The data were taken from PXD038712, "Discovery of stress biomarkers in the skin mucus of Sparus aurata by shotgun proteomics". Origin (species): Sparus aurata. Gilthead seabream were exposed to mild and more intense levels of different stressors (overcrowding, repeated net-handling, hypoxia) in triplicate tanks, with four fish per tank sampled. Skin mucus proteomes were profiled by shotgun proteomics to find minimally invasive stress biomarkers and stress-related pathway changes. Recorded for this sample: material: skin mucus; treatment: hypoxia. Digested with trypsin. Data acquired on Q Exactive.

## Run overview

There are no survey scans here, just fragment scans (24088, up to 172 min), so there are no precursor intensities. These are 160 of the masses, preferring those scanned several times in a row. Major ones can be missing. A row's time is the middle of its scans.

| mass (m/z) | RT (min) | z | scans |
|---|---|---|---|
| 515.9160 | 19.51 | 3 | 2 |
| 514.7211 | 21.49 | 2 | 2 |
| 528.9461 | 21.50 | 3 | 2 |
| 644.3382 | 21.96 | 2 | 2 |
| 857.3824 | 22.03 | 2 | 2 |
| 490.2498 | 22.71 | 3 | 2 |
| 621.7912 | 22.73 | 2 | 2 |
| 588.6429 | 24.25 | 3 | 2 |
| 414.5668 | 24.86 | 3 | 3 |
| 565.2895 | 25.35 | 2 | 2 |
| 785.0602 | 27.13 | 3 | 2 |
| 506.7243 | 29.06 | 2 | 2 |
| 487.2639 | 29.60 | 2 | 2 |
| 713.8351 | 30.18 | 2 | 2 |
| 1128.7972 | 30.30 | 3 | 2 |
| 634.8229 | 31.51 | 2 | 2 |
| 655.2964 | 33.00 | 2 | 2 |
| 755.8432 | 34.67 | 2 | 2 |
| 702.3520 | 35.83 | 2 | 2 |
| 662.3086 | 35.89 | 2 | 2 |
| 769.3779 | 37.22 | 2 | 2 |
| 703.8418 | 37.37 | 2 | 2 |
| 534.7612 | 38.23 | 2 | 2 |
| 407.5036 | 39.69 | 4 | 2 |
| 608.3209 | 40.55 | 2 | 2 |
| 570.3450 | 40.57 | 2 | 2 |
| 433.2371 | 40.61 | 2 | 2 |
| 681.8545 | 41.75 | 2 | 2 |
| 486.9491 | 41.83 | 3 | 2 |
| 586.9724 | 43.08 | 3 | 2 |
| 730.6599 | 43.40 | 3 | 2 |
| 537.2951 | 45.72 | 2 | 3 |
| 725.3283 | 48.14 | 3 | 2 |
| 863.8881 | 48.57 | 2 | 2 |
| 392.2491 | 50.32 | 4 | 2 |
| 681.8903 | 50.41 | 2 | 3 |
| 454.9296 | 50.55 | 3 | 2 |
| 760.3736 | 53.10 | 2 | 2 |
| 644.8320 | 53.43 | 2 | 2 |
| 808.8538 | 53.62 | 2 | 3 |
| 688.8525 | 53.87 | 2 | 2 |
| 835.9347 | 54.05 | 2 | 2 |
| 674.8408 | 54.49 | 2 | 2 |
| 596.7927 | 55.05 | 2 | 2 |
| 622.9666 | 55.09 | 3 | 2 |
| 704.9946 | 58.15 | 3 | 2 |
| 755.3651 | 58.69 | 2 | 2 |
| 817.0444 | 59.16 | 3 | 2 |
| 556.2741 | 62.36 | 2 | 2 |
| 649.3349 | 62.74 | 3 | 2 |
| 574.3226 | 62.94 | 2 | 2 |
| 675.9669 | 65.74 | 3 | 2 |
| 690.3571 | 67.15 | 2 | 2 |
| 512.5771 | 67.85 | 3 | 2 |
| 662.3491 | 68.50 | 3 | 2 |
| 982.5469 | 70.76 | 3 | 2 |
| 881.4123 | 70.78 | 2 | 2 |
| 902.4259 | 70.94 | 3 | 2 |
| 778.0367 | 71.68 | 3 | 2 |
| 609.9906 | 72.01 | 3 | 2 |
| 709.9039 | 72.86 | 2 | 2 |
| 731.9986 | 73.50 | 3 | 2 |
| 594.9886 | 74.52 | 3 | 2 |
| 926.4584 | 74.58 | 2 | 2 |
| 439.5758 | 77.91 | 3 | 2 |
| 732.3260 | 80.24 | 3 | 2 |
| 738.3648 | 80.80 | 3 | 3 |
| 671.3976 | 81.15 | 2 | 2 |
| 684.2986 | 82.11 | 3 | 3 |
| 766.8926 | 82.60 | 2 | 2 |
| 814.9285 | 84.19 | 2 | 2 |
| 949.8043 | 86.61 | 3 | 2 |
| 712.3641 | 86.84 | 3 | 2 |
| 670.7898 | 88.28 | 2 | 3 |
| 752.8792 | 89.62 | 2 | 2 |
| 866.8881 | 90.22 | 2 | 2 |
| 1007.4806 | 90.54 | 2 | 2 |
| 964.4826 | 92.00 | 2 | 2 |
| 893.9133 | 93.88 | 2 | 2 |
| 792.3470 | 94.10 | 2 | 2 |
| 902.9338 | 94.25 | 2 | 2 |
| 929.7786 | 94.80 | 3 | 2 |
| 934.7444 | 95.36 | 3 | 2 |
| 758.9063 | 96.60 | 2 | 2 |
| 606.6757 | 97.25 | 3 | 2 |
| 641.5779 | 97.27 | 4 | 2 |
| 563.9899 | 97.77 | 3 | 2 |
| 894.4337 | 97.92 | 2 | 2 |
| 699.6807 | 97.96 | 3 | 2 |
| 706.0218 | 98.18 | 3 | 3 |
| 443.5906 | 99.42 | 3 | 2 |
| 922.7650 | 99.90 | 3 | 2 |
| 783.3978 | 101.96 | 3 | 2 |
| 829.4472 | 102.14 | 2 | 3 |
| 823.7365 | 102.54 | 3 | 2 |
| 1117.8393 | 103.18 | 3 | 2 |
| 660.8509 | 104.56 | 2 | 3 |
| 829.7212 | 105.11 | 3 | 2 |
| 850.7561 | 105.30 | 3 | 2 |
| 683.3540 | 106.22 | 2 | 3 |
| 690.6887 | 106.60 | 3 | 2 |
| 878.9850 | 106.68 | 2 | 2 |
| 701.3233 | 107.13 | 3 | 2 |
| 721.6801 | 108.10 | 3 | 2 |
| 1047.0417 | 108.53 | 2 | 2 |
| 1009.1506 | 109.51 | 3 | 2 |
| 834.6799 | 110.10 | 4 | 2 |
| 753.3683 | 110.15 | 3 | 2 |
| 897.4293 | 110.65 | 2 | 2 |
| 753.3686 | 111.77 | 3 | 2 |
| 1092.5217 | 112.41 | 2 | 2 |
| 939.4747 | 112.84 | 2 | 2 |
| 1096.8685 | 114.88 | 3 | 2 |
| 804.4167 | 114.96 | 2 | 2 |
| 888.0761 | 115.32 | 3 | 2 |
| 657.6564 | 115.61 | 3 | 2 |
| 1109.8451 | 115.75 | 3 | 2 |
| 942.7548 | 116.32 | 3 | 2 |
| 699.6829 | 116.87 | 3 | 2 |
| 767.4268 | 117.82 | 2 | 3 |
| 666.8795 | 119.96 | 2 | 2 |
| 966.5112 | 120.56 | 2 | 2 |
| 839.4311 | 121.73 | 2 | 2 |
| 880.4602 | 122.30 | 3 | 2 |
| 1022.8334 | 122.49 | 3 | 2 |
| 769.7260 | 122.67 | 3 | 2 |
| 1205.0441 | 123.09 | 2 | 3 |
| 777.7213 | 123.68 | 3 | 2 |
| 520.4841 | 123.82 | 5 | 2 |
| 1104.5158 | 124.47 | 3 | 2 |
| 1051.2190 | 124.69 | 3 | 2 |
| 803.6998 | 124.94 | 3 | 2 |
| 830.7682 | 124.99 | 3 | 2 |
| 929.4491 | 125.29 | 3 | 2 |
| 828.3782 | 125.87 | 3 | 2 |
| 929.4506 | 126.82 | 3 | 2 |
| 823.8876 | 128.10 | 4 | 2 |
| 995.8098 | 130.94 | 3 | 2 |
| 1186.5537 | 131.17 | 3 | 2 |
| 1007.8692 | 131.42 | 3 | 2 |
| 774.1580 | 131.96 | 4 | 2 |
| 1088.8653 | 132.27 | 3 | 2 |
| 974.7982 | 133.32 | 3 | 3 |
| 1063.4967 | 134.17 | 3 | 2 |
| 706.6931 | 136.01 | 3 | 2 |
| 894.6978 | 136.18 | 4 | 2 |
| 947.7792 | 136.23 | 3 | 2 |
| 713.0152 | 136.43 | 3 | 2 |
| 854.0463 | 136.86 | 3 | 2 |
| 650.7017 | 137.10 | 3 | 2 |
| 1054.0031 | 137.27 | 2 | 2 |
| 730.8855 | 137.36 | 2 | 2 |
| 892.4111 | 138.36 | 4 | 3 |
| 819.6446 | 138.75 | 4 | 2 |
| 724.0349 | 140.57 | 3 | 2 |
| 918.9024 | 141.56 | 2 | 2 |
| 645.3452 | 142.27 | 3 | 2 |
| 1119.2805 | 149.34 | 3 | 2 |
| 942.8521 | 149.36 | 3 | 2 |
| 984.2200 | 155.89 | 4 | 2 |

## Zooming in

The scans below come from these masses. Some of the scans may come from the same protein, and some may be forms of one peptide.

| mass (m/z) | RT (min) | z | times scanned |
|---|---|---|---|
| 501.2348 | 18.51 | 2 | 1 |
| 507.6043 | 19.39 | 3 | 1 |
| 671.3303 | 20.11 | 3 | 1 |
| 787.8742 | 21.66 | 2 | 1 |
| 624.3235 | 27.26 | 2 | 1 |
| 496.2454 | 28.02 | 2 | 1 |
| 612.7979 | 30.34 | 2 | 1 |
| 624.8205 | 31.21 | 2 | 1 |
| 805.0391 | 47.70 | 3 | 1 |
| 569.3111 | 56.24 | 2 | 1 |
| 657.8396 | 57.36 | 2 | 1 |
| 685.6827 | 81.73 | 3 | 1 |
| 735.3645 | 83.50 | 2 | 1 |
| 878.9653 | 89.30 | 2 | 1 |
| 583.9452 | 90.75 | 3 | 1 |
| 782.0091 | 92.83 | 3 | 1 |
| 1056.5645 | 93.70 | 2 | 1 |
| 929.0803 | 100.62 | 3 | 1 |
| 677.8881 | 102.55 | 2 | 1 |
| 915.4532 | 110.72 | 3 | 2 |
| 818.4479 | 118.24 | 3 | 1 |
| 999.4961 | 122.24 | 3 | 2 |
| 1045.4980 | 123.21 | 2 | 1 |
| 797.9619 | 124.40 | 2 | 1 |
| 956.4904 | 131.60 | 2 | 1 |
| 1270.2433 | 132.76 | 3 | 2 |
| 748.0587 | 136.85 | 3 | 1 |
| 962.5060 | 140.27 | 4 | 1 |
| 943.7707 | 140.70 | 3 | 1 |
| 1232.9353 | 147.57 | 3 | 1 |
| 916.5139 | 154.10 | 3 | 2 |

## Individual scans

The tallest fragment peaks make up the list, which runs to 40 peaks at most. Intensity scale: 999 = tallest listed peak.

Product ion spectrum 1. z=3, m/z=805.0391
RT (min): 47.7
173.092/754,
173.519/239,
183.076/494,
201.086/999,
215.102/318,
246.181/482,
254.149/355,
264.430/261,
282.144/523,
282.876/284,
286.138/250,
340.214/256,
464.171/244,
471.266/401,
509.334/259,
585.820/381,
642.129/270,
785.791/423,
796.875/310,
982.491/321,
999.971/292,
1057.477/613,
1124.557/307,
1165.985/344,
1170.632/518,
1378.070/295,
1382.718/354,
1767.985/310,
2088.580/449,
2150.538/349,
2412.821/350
Ion assignments:
a2 173.092
b2-H2O 183.076
b2 201.086
internal VD 215.102
y2 246.181
b3-H2O 282.144
internal AVD 286.138
y10²⁺ 585.820
y18²⁺ 999.971
y19²⁺ 1057.477
y10 1170.632
y12 1382.718
Leading candidate: EAVDGEDNSNPDPQKDDVIEVK 90%
Protein: Nucleolin-like (LOC115573135, A0A671XDQ5)

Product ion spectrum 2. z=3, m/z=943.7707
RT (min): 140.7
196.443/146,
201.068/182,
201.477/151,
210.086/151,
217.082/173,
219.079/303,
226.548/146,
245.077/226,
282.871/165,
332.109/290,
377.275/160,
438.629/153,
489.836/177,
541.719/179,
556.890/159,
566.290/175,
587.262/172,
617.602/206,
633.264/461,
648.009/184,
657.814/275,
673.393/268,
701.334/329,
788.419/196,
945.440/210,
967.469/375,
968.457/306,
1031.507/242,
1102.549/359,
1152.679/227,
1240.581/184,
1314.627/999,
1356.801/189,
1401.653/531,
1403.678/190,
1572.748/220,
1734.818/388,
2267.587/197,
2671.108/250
Ion assignments:
b2-H2O 201.068
internal ED-CO 217.082
b2 219.079
internal ED 245.077
b3-H2O 332.109
internal PSWFD 633.264
y12²⁺ 657.814
y6 673.393
y13²⁺ 701.334
y7 788.419
y9 1031.507
y10 1102.549
y22²⁺ 1240.581
y12 1314.627
y13 1401.653
y16 1734.818
Leading candidate: MSMPSWFDIYGLSPDANEDEAGIKR 90%
Protein: Acyl-protein thioesterase 1 (LYPLA1, A0A671TV42)

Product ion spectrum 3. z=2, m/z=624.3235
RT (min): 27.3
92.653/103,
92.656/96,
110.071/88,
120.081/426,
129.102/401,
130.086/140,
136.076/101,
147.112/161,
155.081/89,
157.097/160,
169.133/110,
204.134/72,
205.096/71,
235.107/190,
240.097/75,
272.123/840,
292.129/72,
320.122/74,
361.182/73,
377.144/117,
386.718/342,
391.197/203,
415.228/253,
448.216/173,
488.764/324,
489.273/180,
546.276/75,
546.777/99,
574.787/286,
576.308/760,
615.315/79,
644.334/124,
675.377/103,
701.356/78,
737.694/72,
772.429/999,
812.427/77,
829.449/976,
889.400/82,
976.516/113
Ion assignments:
immonium F 120.081
a2 129.102
y1-NH3 130.086
y1 147.112
internal GP 155.081
b2 157.097
internal FG 205.096
b3 272.123
internal GDF 320.122
internal GDFG 377.144
y7²⁺ 386.718
y8²⁺ 415.228
y9²⁺ 488.764
y4 489.273
y10²⁺ 546.276
y10²⁺ 13C 546.777
y11²⁺ 574.787
y5 576.308
p-H2O²⁺ 615.315
y6 675.377
y7 772.429
y8-NH3 812.427
y8 829.449
y9 976.516
Leading candidate: VGDFGPVSGREK 99%
Protein: Cathepsin Z (CTSZ, A0A671YI65)

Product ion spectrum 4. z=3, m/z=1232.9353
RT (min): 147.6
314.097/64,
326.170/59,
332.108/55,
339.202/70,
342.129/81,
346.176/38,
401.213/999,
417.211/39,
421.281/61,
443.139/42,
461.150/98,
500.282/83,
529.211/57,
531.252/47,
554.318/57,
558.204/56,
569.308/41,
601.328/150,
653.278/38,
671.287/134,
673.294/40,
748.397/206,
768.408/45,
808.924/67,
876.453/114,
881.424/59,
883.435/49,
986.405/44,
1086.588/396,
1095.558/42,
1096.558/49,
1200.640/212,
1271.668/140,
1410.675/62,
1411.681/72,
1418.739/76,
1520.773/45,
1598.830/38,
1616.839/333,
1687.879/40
Ion assignments:
b3-H2O 314.097
internal VPE 326.170
b3 332.108
internal PLQ 339.202
internal DEP 342.129
internal PTF 346.176
y3 401.213
internal APTF 417.211
internal PLPI 421.281
b4-H2O 443.139
b4 461.150
y4 500.282
internal PTFAN 531.252
internal PITIE 554.318
b5 558.204
y5 601.328
b6-H2O 653.278
b6 671.287
y6 748.397
y14²⁺ 808.924
y7 876.453
b8 881.424
y9 1086.588
b10 1095.558
b10 13C 1096.558
y10 1200.640
y11 1271.668
y12 1418.739
y14-H2O 1598.830
y14 1616.839
y15 1687.879
Leading candidate: DTDEPLPITIEVDDINDNAPTFANPLQFTVPER 99%
Protein: Desmocollin 2 like (DSC2, A0A671Y5D2)

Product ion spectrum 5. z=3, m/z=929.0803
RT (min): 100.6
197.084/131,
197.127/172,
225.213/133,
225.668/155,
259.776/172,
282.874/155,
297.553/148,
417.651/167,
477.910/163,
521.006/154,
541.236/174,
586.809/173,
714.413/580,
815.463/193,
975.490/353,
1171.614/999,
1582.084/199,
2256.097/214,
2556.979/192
Ion assignments:
internal PV 197.127
y6 714.413
y7 815.463
y8 975.490
y10 1171.614
Leading candidate: MSDSINVSTC(+57.02)SDDTTPVC(+57.02)TPSLLER 60%
Protein: Nucleolar protein interacting with the FHA domain of MKI67 (NIFK, A0A671WX31), if the peptide is right

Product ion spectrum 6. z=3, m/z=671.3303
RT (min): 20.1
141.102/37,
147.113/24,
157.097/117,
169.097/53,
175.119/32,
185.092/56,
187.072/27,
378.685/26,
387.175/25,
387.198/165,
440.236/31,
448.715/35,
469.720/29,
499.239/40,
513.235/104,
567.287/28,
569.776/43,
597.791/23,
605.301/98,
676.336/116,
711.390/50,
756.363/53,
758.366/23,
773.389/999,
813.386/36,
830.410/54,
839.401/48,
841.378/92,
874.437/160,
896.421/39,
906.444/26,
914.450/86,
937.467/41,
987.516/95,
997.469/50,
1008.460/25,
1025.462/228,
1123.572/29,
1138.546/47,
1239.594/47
Ion assignments:
internal PA-CO 141.102
a2 157.097
internal PA 169.097
y1 175.119
b2 185.092
internal EG 187.072
y7-NH3²⁺ 378.685
y7²⁺ 387.198
b9²⁺ 448.715
b10²⁺ 513.235
b5 567.287
b11²⁺ 569.776
y5 605.301
y6 676.336
y7-NH3 756.363
y7 773.389
b8 839.401
y8 874.437
b9 896.421
y17²⁺ 914.450
y9 987.516
a10 997.469
b10 1025.462
b11 1138.546
b12 1239.594
Leading candidate: SPPREGSQGELTPANSQTR 99%
Protein: COP9 signalosome complex subunit 1 (GPS1, A0A671VGP9)

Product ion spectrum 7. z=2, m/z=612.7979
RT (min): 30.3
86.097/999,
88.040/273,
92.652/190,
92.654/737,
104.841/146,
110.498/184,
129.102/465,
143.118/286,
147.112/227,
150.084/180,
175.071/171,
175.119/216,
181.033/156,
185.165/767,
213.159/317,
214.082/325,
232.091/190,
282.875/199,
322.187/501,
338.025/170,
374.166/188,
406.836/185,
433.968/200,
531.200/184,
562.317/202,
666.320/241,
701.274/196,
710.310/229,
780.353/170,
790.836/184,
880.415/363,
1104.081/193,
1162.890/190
Ion assignments:
immonium L/I 86.097
y1-H2O 129.102
y1 147.112
b2 175.071
b3-H2O 214.082
b3 232.091
y7 710.310
y9 880.415
Leading candidate: SSGLGIC(+57.02)TGTGSK 90%
Protein: NAD kinase 2, mitochondrial (NADK2, A0A671UWC1)

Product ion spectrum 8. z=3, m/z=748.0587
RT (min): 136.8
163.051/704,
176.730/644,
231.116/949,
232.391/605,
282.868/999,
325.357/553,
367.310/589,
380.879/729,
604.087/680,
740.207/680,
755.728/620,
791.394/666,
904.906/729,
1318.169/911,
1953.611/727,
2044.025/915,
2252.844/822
Ion assignments:
b2 231.116
y16²⁺ 791.394
Leading candidate: VMLFIGGPPTQGPGMVVGDELK 60%
Protein: Protein transport protein SEC23 (SEC23B, A0A671TXD4), if the peptide is right

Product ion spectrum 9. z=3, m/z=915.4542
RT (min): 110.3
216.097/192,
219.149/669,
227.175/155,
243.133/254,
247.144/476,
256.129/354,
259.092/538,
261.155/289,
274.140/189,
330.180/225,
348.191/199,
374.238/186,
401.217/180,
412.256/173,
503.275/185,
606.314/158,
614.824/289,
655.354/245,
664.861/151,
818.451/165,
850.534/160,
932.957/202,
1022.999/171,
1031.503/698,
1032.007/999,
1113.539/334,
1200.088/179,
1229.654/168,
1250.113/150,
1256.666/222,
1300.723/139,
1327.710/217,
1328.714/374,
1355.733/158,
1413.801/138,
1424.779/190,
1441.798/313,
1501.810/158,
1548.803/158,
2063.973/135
Ion assignments:
a2 219.149
b2 247.144
internal PTG 256.129
y2 261.155
internal TAT 274.140
b3-H2O 330.180
b3 348.191
y3 374.238
b4-H2O 401.217
y4 503.275
y18-NH3²⁺ 1022.999
y18²⁺ 1031.503
y18²⁺ 13C 1032.007
y13 1548.803
Leading candidate: FVTATYPTGEEQGEYIRAVEELNK 90%
Protein: Programmed cell death 6-interacting protein (pdcd6ip, A0A671U1Q6)

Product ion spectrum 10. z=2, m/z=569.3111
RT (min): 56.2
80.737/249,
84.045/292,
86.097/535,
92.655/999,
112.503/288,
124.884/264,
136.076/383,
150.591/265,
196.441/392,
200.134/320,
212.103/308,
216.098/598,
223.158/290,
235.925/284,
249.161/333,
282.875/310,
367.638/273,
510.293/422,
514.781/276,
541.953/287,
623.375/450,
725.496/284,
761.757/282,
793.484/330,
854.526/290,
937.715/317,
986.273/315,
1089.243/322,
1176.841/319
Ion assignments:
immonium E-H2O 84.045
immonium L/I 86.097
immonium Y 136.076
b2 216.098
y4 510.293
y5 623.375
y7 793.484
Leading candidate: TNEGLLYVTK 90%
Protein: Desmocollin 2 like (DSC2, A0A671Y5D2)

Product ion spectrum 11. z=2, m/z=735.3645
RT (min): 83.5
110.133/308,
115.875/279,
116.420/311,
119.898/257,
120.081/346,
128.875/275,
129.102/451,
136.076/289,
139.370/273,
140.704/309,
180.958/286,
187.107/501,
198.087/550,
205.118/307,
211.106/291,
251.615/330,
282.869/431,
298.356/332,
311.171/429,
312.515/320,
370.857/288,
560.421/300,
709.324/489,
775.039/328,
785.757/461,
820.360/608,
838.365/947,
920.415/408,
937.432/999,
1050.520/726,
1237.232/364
Ion assignments:
y2-H2O 187.107
y2 205.118
b6 709.324
b7-H2O 820.360
b7 838.365
b8-NH3 920.415
b8 937.432
b9 1050.520
Leading candidate: ENSHLQEVLQSVS 90%
Protein: Protein FAM111A-like (LOC115589220, A0A671UJ99)

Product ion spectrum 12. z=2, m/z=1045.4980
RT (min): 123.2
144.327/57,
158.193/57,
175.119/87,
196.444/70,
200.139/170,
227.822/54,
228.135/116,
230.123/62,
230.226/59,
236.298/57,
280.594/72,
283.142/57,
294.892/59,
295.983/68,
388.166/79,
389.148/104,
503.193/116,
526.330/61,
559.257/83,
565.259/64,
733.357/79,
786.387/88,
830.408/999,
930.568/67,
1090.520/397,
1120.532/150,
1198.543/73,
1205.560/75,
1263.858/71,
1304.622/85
Ion assignments:
a2 200.139
b2 228.135
b3 388.166
internal LC(+57.02)D 389.148
b4 503.193
y6 733.357
b7 786.387
y7 830.408
y9 1090.520
y10 1205.560
y11 1304.622
Leading candidate: NLC(+57.02)DLGIVDPYPPLC(+57.02)DTK 90%
Protein: Methionine aminopeptidase 2 (METAP2, A0A671WX45)

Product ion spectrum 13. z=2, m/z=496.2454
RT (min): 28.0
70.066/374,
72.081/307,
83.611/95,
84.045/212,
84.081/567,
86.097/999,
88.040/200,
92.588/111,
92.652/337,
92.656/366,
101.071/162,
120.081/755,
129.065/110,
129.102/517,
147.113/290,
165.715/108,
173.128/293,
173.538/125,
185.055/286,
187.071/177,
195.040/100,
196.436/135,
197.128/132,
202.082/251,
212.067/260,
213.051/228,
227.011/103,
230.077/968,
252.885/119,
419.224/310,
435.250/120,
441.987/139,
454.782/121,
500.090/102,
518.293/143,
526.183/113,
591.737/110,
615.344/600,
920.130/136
Ion assignments:
immonium P 70.066
immonium V 72.081
immonium Q-NH3 84.045
immonium K-NH3 84.081
a1 88.040
immonium Q 101.071
immonium F 120.081
y1-H2O 129.102
y1 147.113
internal PV 197.128
a2 202.082
b2-H2O 212.067
b2-NH3 213.051
b2 230.077
y4 419.224
y5 518.293
y6 615.344
Leading candidate: DNFPVSGQK 99%
Protein: UV excision repair protein RAD23 (RAD23A, A0A671XQR5)

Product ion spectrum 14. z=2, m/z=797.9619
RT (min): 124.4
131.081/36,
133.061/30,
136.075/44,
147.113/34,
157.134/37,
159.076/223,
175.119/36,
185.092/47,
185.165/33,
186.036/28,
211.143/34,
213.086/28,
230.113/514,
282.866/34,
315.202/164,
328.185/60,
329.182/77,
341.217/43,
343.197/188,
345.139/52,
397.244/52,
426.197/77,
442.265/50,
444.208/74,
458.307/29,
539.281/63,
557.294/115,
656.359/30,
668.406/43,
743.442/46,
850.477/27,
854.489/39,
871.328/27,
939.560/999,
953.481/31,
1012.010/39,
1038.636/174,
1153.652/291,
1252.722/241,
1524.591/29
Ion assignments:
a2 131.081
b2 159.076
y1 175.119
b3 230.113
a4 315.202
internal IVD 328.185
internal GAIV 341.217
b4 343.197
b5 442.265
y4 458.307
b6-H2O 539.281
b6 557.294
b7 656.359
y6-H2O 668.406
y7 743.442
y9 939.560
y10 1038.636
y11 1153.652
y12 1252.722
Leading candidate: TGAIVDVPVGVELLGR 99%
Protein: a variant or close relative of ATP synthase subunit alpha (ATP5F1A, A0A671TQ15)

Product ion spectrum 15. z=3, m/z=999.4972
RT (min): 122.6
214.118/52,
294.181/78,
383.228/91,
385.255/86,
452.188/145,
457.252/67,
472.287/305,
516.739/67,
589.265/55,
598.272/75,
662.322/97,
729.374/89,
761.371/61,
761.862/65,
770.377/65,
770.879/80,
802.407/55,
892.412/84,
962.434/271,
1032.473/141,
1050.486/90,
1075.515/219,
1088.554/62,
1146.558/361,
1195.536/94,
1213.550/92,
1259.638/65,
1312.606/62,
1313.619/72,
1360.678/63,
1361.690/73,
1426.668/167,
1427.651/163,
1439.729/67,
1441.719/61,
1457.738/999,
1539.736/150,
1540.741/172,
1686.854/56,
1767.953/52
Ion assignments:
internal VN 214.118
internal PTIA 383.228
y3 385.255
b4 452.188
y4 472.287
b10-H2O²⁺ 516.739
b11-H2O²⁺ 598.272
b6 662.322
y13²⁺ 729.374
b14-H2O²⁺ 761.371
b14-NH3²⁺ 761.862
b14²⁺ 770.377
b14²⁺ 13C 770.879
y7 802.407
b8 892.412
y8 962.434
b10-H2O 1032.473
b10 1050.486
y9 1075.515
y10 1146.558
b11-H2O 1195.536
b11 1213.550
y11 1259.638
b12 1312.606
b12 13C 1313.619
y12 1360.678
y12 13C 1361.690
b13 1426.668
y13-H2O 1439.729
y13 1457.738
b14 1539.736
b14 13C 1540.741
Leading candidate: ADHQPLTEASYVNIPTIALC(+57.02)NTDSPLR 99%
Protein: Small ribosomal subunit protein uS2 (rpsa, Q4QY71)

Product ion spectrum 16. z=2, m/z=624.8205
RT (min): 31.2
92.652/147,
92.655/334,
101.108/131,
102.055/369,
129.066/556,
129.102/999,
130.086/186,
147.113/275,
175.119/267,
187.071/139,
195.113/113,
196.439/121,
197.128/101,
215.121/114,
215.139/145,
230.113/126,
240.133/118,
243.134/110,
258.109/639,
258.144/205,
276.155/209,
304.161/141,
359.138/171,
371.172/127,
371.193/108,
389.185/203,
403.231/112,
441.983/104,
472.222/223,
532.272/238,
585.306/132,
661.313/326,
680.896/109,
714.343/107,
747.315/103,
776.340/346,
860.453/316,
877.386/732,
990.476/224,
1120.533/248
Ion assignments:
a1 101.108
immonium E 102.055
y1-H2O 129.102
y1-NH3 130.086
y1 147.113
y2-H2O 258.144
y2 276.155
internal PTC(+57.02) 359.138
b3-H2O 371.172
b3 389.185
internal PTC(+57.02)I 472.222
internal PTC(+57.02)II 585.306
internal PTC(+57.02)IIE 714.343
b6 747.315
y7 860.453
y9 1120.533
Leading candidate: KMEPTC(+57.02)IIEK 99%
Protein: Protein FAM111A-like (LOC115589220, A0A671UJ99)
Probable second peptide in the scan: AGELTDEEVER [z=2] - b2 129.066, y1 175.119, b3 258.109, y2 304.161, b4 371.193, y3 403.231, y4 532.272, y5 661.313, y6 776.340, y7 877.386, y8 990.476

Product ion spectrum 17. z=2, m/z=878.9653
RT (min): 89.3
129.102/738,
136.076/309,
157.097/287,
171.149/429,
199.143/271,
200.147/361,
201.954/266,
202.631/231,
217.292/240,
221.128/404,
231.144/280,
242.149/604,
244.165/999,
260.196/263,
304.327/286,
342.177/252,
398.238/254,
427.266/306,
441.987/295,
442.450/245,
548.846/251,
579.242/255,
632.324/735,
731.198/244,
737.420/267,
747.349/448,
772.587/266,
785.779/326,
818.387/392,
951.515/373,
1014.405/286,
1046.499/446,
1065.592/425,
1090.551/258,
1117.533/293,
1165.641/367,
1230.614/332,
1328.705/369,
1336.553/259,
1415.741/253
Ion assignments: nothing assigned
Leading candidate: not identified

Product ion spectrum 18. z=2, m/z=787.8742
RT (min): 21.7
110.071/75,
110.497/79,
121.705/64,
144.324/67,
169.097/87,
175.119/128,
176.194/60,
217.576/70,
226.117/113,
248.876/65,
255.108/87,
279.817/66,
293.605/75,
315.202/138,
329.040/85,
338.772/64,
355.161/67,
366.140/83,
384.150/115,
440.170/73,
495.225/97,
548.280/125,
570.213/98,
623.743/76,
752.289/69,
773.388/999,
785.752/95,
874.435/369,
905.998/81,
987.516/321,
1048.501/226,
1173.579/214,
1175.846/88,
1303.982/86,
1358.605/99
Compared with scan 6, this peptide measures about 437.24 Da lighter. Recurring here: scan 6's y1, y7, y8 and y9.
Ion assignments:
internal PA 169.097
y1 175.119
b4-H2O 384.150
b6-H2O 570.213
y7 773.388
y8 874.435
y9 987.516
y11 1173.579
Leading candidate: EGSQGELTPANSQTR 90%
Protein: COP9 signalosome complex subunit 1 (GPS1, A0A671VGP9)

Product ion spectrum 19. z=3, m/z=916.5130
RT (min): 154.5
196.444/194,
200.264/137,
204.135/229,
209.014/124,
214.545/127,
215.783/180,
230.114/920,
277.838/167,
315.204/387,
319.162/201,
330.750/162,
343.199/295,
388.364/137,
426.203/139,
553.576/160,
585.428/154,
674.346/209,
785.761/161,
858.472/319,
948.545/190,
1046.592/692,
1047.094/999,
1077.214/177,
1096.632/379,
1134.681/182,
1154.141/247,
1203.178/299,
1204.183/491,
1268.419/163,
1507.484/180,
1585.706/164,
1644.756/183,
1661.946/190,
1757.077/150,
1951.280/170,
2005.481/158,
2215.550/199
Ion assignments:
y2 204.135
b3 230.114
a4 315.204
y3 319.162
b4 343.199
y7 674.346
y9 858.472
y21²⁺ 1046.592
y21²⁺ 13C 1047.094
y24²⁺ 1203.178
Leading candidate: TGAIVDVPVGVELLGRVVDALGNAIDGK 90%
Protein: a variant or close relative of ATP synthase subunit alpha (ATP5F1A, A0A671TQ15)

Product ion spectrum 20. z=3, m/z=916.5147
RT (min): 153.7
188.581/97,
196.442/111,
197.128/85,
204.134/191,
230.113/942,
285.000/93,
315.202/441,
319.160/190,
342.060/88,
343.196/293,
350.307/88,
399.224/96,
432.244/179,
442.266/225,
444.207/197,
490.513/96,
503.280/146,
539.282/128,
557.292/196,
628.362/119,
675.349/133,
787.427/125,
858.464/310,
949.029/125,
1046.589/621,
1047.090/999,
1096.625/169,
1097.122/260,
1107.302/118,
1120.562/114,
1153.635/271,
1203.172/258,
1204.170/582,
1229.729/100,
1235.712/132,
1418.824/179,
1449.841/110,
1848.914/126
The same precursor as scan 19. Shared peaks include that scan's b3, b4, y2, y3, y9, y21²⁺ and y24²⁺.
Ion assignments:
internal VP 197.128
y2 204.134
b3 230.113
a4 315.202
y3 319.160
b4 343.196
internal AIVD 399.224
y4 432.244
b5 442.266
y5 503.280
b6-H2O 539.282
b6 557.292
y8 787.427
y9 858.464
y21²⁺ 1046.589
y21²⁺ 13C 1047.090
y23²⁺ 1153.635
y24²⁺ 1203.172
Leading candidate: TGAIVDVPVGVELLGRVVDALGNAIDGK 90%
Protein: a variant or close relative of ATP synthase subunit alpha (ATP5F1A, A0A671TQ15)

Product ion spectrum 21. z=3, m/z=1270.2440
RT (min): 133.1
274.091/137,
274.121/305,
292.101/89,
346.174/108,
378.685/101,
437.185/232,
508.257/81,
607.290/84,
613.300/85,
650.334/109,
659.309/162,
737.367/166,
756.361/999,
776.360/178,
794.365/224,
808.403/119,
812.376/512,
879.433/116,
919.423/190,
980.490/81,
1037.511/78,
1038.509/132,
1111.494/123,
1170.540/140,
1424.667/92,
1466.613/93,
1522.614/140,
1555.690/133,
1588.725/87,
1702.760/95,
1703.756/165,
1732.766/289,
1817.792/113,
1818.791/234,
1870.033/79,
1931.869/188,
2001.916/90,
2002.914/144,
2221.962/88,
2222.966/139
Ion assignments:
internal IC(+57.02) 274.121
internal TFP 346.174
y7²⁺ 378.685
internal PIC(+57.02)EL 613.300
y6 659.309
y7 756.361
internal PIC(+57.02)ELY 776.360
b8-H2O 794.365
b8 812.376
y8 919.423
y20²⁺ 1111.494
b13 1424.667
y13 1522.614
y15 1732.766
y20 2221.962
y20 13C 2222.966
Leading candidate: SQTDPPSVPIC(+57.02)ELYPSGTFPIGQEC(+57.02)EYPPSQDGR 60%
Protein: Methionine aminopeptidase 2 (METAP2, A0A671WX45), if the peptide is right

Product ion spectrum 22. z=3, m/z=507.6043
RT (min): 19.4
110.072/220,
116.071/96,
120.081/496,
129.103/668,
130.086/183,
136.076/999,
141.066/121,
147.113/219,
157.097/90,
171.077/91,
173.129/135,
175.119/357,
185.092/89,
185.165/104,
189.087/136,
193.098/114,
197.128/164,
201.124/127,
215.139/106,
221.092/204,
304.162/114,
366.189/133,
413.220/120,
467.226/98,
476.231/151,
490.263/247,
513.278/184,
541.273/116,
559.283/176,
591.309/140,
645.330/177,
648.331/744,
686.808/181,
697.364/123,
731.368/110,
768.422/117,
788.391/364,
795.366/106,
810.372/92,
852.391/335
Ion assignments: nothing assigned
Leading candidate: unassigned

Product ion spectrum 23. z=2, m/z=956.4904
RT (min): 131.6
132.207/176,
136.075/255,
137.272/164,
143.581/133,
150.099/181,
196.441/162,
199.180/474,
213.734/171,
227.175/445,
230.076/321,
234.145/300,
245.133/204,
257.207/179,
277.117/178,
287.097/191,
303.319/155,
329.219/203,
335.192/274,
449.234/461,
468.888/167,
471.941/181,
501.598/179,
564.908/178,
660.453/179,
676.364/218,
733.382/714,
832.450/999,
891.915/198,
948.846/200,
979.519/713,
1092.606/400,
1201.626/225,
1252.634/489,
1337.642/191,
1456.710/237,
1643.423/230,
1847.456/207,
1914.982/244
Ion assignments:
a2 199.180
b2 227.175
internal ND 230.076
y2 234.145
internal NDG 287.097
y3 335.192
y4 449.234
y6 676.364
y7 733.382
y8 832.450
y9 979.519
y10 1092.606
y11 1252.634
y13 1456.710
Leading candidate: LINDGFC(+57.02)LFVGNLNTSK 90%
Protein: Nucleolin-like (LOC115573135, A0A671XDQ5)

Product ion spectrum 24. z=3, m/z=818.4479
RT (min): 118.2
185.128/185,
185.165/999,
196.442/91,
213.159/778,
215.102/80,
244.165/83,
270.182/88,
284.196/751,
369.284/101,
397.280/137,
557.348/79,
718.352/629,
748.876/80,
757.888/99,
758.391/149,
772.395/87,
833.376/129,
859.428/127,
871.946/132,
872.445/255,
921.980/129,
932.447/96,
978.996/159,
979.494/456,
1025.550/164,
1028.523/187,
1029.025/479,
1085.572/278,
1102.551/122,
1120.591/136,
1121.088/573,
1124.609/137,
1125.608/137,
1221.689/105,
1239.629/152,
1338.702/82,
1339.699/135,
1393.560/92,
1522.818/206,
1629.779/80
Ion assignments:
internal AI 185.128
a2 185.165
b2 213.159
internal VD 215.102
b3 284.196
a4 369.284
b4 397.280
y7 718.352
y14-H2O²⁺ 748.876
y14²⁺ 757.888
y14²⁺ 13C 758.391
y8 833.376
y16²⁺ 871.946
y16²⁺ 13C 872.445
y9 932.447
y18²⁺ 978.996
y18²⁺ 13C 979.494
y19²⁺ 1028.523
y19²⁺ 13C 1029.025
y21²⁺ 1120.591
y21²⁺ 13C 1121.088
Leading candidate: LVAIVDVIDQNRALVDGPC(+57.02)TGVK selected as M+1 90%
Protein: Large ribosomal subunit protein eL14 (RPL14, A0A671UJY1)

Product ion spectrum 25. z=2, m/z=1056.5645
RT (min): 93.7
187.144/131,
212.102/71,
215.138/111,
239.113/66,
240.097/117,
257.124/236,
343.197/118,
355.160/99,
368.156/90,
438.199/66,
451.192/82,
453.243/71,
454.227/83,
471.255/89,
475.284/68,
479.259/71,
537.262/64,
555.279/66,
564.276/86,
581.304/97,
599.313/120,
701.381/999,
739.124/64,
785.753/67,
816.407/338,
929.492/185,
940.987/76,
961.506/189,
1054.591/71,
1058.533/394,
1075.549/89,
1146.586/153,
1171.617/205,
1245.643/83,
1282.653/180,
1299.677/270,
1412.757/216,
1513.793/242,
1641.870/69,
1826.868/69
Ion assignments:
a2 187.144
b2 215.138
internal QQ 257.124
b3 343.197
internal PEQ 355.160
b4-H2O 453.243
b4-NH3 454.227
b4 471.255
y4 475.284
internal PEQTV 555.279
b5-H2O 581.304
b5 599.313
y6 701.381
y7 816.407
y8 929.492
y16-NH3²⁺ 940.987
b9 1054.591
y9 1058.533
y10 1171.617
y11-NH3 1282.653
y11 1299.677
y12 1412.757
y14 1641.870
Leading candidate: TLQQQTIQIEIDPEQTVK 99%
Protein: UV excision repair protein RAD23 (RAD23A, A0A671XQR5)

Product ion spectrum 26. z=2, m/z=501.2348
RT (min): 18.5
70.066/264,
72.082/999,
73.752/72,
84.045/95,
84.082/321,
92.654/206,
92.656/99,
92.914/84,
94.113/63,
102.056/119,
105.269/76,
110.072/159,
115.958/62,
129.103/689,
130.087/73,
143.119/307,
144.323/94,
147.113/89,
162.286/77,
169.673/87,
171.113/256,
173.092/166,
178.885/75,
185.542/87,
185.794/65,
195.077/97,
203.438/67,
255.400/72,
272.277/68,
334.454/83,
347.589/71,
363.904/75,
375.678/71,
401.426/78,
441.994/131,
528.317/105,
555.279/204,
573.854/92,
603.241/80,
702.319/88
Ion assignments:
immonium V 72.082
immonium E-H2O 84.045
immonium K-NH3 84.082
immonium E 102.056
y1-H2O 129.103
y1-NH3 130.087
a2 143.119
y1 147.113
b2 171.113
y5 555.279
y6 702.319
Leading candidate: VAEM(+15.99)GSTYK 98%
Protein: Protein FAM111A-like (LOC115589220, A0A671UJ99)

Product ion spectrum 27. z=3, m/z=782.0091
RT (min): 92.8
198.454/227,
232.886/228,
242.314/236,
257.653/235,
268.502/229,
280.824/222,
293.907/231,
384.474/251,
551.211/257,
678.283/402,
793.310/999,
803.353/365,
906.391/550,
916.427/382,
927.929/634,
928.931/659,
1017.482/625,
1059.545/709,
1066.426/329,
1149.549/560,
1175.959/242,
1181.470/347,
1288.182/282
Ion assignments:
b6 678.283
b7 793.310
y7 803.353
b8 906.391
y8 916.427
y9 1017.482
b9 1066.426
Leading candidate: DGRFSDDLC(+57.02)NFTLSDNENPK 90%
Protein: Protein FAM111A-like (LOC115589220, A0A671UJ99)

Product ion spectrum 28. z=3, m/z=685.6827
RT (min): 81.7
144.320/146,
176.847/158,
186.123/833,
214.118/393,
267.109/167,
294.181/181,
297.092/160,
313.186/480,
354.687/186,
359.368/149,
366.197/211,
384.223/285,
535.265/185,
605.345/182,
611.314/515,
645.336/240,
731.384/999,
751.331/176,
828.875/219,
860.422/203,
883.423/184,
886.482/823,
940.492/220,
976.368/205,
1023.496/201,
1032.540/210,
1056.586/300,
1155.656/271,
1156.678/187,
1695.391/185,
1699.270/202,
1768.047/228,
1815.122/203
Ion assignments:
internal PPV 294.181
b6²⁺ 354.687
y6²⁺ 366.197
y4 535.265
b5 611.314
y6 731.384
y7 860.422
b8-H2O 886.482
y8 1023.496
b9 1032.540
Leading candidate: ERPDLPPVQYEPVLC(+57.02)SR 90%
Protein: Protein transport protein SEC23 (SEC23B, A0A671TXD4)

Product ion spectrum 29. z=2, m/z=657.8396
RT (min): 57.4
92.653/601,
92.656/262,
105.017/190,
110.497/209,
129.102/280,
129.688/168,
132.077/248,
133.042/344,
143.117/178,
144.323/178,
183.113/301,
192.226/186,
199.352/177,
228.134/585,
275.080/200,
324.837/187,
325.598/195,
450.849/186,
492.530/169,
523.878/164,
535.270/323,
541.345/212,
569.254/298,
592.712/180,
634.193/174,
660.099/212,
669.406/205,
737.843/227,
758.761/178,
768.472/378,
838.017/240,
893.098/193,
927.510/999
Ion assignments:
y1-H2O 129.102
immonium C(cam) 133.042
b2 228.134
y9-H2O²⁺ 535.270
internal PDENL 569.254
y8 927.510
Leading candidate: LNC(+57.02)PDENLVIK 60%
Protein: Protein FAM111A-like (LOC115589220, A0A671UJ99), if the peptide is right

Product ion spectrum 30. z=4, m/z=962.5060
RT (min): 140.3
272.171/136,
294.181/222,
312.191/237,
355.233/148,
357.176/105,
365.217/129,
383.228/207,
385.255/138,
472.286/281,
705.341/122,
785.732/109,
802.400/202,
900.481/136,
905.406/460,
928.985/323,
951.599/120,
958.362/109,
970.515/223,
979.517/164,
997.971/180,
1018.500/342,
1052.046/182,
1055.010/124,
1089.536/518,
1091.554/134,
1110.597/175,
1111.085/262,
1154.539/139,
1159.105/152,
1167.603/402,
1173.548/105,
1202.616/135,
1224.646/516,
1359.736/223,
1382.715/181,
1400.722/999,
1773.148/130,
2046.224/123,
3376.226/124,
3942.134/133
Compared with scan 15, this peptide measures about 850.53 Da heavier. The peaks in common include scan 15's y3, y4 and y7.
Ion assignments:
internal PLT-H2O 294.181
internal PLT 312.191
internal PTIA 383.228
y3 385.255
y4 472.286
internal PRADHQ 705.341
y7 802.400
b16²⁺ 900.481
y8 905.406
b18-H2O²⁺ 970.515
b18²⁺ 979.517
y9 1018.500
b19-H2O²⁺ 1052.046
y10 1089.536
b20²⁺ 1110.597
b21-NH3²⁺ 1159.105
b21²⁺ 1167.603
y11 1202.616
b12 1359.736
y13-H2O 1382.715
y13 1400.722
Leading candidate: LLIVTDPRADHQPLTEASYVNIPTIALCNTDSPLR 90%
Protein: Small ribosomal subunit protein uS2 (rpsa, Q4QY71)

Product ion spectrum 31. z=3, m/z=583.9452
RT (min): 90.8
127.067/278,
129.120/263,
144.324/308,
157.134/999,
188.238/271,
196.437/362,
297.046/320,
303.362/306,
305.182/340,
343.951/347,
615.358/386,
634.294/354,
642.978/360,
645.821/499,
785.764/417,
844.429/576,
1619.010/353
Ion assignments:
a2 157.134
y3 305.182
y10²⁺ 645.821
Leading candidate: AIC(+57.02)DHMRDIWFGTK 60%
Protein: Malate dehydrogenase (MDH1, A0A671TE49), if the peptide is right

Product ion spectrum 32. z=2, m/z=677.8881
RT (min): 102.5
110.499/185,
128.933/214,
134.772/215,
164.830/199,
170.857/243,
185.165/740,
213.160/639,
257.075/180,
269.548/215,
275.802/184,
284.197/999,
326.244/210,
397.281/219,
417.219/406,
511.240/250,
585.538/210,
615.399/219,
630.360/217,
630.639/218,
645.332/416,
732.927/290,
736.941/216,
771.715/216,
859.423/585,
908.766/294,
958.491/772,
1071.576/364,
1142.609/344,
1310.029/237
Ion assignments:
a2 185.165
b2 213.160
b3 284.197
b4 397.281
y3 417.219
y5 645.332
y7 859.423
y8 958.491
y9 1071.576
y10 1142.609
Leading candidate: LVAIVDVIDQNR 99%
Protein: Large ribosomal subunit protein eL14 (RPL14, A0A671UJY1)

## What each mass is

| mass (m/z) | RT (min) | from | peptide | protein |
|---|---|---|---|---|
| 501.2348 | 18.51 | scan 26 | VAEM(+15.99)GSTYK | Protein FAM111A-like (A0A671UJ99) |
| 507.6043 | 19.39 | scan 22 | unknown | - |
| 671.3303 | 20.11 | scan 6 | SPPREGSQGELTPANSQTR | GPS1 |
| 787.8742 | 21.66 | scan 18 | EGSQGELTPANSQTR | GPS1 |
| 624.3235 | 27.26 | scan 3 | VGDFGPVSGREK | CTSZ |
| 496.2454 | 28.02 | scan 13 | DNFPVSGQK | RAD23A |
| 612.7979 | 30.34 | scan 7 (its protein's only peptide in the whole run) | SSGLGIC(+57.02)TGTGSK | NADK2 (rests on one peptide) |
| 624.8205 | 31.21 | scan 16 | KMEPTC(+57.02)IIEK | Protein FAM111A-like (A0A671UJ99) |
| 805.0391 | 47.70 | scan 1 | EAVDGEDNSNPDPQKDDVIEVK | Nucleolin-like (A0A671XDQ5) |
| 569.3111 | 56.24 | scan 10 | TNEGLLYVTK | DSC2 |
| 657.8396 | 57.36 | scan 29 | LNC(+57.02)PDENLVIK (uncertain) | Protein FAM111A-like (A0A671UJ99), if the peptide is right |
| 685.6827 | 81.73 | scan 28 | ERPDLPPVQYEPVLC(+57.02)SR | SEC23B |
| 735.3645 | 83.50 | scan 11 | ENSHLQEVLQSVS | Protein FAM111A-like (A0A671UJ99) |
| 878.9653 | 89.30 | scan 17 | unknown | - |
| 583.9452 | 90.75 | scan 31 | AIC(+57.02)DHMRDIWFGTK (uncertain) | MDH1, if the peptide is right |
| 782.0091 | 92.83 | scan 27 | DGRFSDDLC(+57.02)NFTLSDNENPK | Protein FAM111A-like (A0A671UJ99) |
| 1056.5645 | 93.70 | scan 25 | TLQQQTIQIEIDPEQTVK | RAD23A |
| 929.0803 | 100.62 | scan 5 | MSDSINVSTC(+57.02)SDDTTPVC(+57.02)TPSLLER (uncertain) | NIFK, if the peptide is right |
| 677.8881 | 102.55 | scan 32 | LVAIVDVIDQNR | RPL14 |
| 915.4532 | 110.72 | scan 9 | FVTATYPTGEEQGEYIRAVEELNK | pdcd6ip |
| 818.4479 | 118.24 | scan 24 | LVAIVDVIDQNRALVDGPC(+57.02)TGVK selected as M+1 | RPL14 |
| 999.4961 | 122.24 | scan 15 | ADHQPLTEASYVNIPTIALC(+57.02)NTDSPLR | rpsa |
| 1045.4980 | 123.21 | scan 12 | NLC(+57.02)DLGIVDPYPPLC(+57.02)DTK | METAP2 |
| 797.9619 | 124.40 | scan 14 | TGAIVDVPVGVELLGR | a variant or close relative of ATP5F1A |
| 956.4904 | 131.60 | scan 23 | LINDGFC(+57.02)LFVGNLNTSK | Nucleolin-like (A0A671XDQ5) |
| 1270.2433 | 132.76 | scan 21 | SQTDPPSVPIC(+57.02)ELYPSGTFPIGQEC(+57.02)EYPPSQDGR (uncertain) | METAP2, if the peptide is right |
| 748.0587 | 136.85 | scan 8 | VMLFIGGPPTQGPGMVVGDELK (uncertain) | SEC23B, if the peptide is right |
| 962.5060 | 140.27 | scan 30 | LLIVTDPRADHQPLTEASYVNIPTIALCNTDSPLR | rpsa |
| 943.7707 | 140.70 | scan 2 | MSMPSWFDIYGLSPDANEDEAGIKR | LYPLA1 |
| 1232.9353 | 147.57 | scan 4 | DTDEPLPITIEVDDINDNAPTFANPLQFTVPER | DSC2 |
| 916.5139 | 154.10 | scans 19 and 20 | TGAIVDVPVGVELLGRVVDALGNAIDGK | a variant or close relative of ATP5F1A |

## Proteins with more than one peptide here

- Scans 1 and 23: 2 peptides of Nucleolin-like (LOC115573135, A0A671XDQ5). These scans cover residues 20-41 and 171-187 of its 620 residues.
- Scans 4 and 10: 2 peptides of Desmocollin 2 like (DSC2, A0A671Y5D2). These scans cover residues 213-245 and 398-407 of its 897 residues.
- Scans 6 and 18: 2 peptides of COP9 signalosome complex subunit 1 (GPS1, A0A671VGP9). These scans cover residues 500-518 of its 523 residues.
- Scans 11, 16, 26 and 27: 4 peptides of Protein FAM111A-like (LOC115589220, A0A671UJ99). These scans cover residues 162-181, 439-448, 490-498 and 568-580 of its 580 residues. Scan 29 may belong here too.
- Scans 13 and 25: 2 peptides of UV excision repair protein RAD23 (RAD23A, A0A671XQR5). These scans cover residues 7-24 and 37-45 of its 370 residues.
- Scans 14, 19 and 20: 2 peptides of ATP synthase subunit alpha (ATP5F1A, A0A671TQ15) or of its close relatives.
- Scans 15 and 30: 2 peptides of Small ribosomal subunit protein uS2 (rpsa, Q4QY71). These scans cover residues 121-155 of its 304 residues.
- Scans 24 and 32: 2 peptides of Large ribosomal subunit protein eL14 (RPL14, A0A671UJY1). These scans cover residues 24-46 of its 137 residues.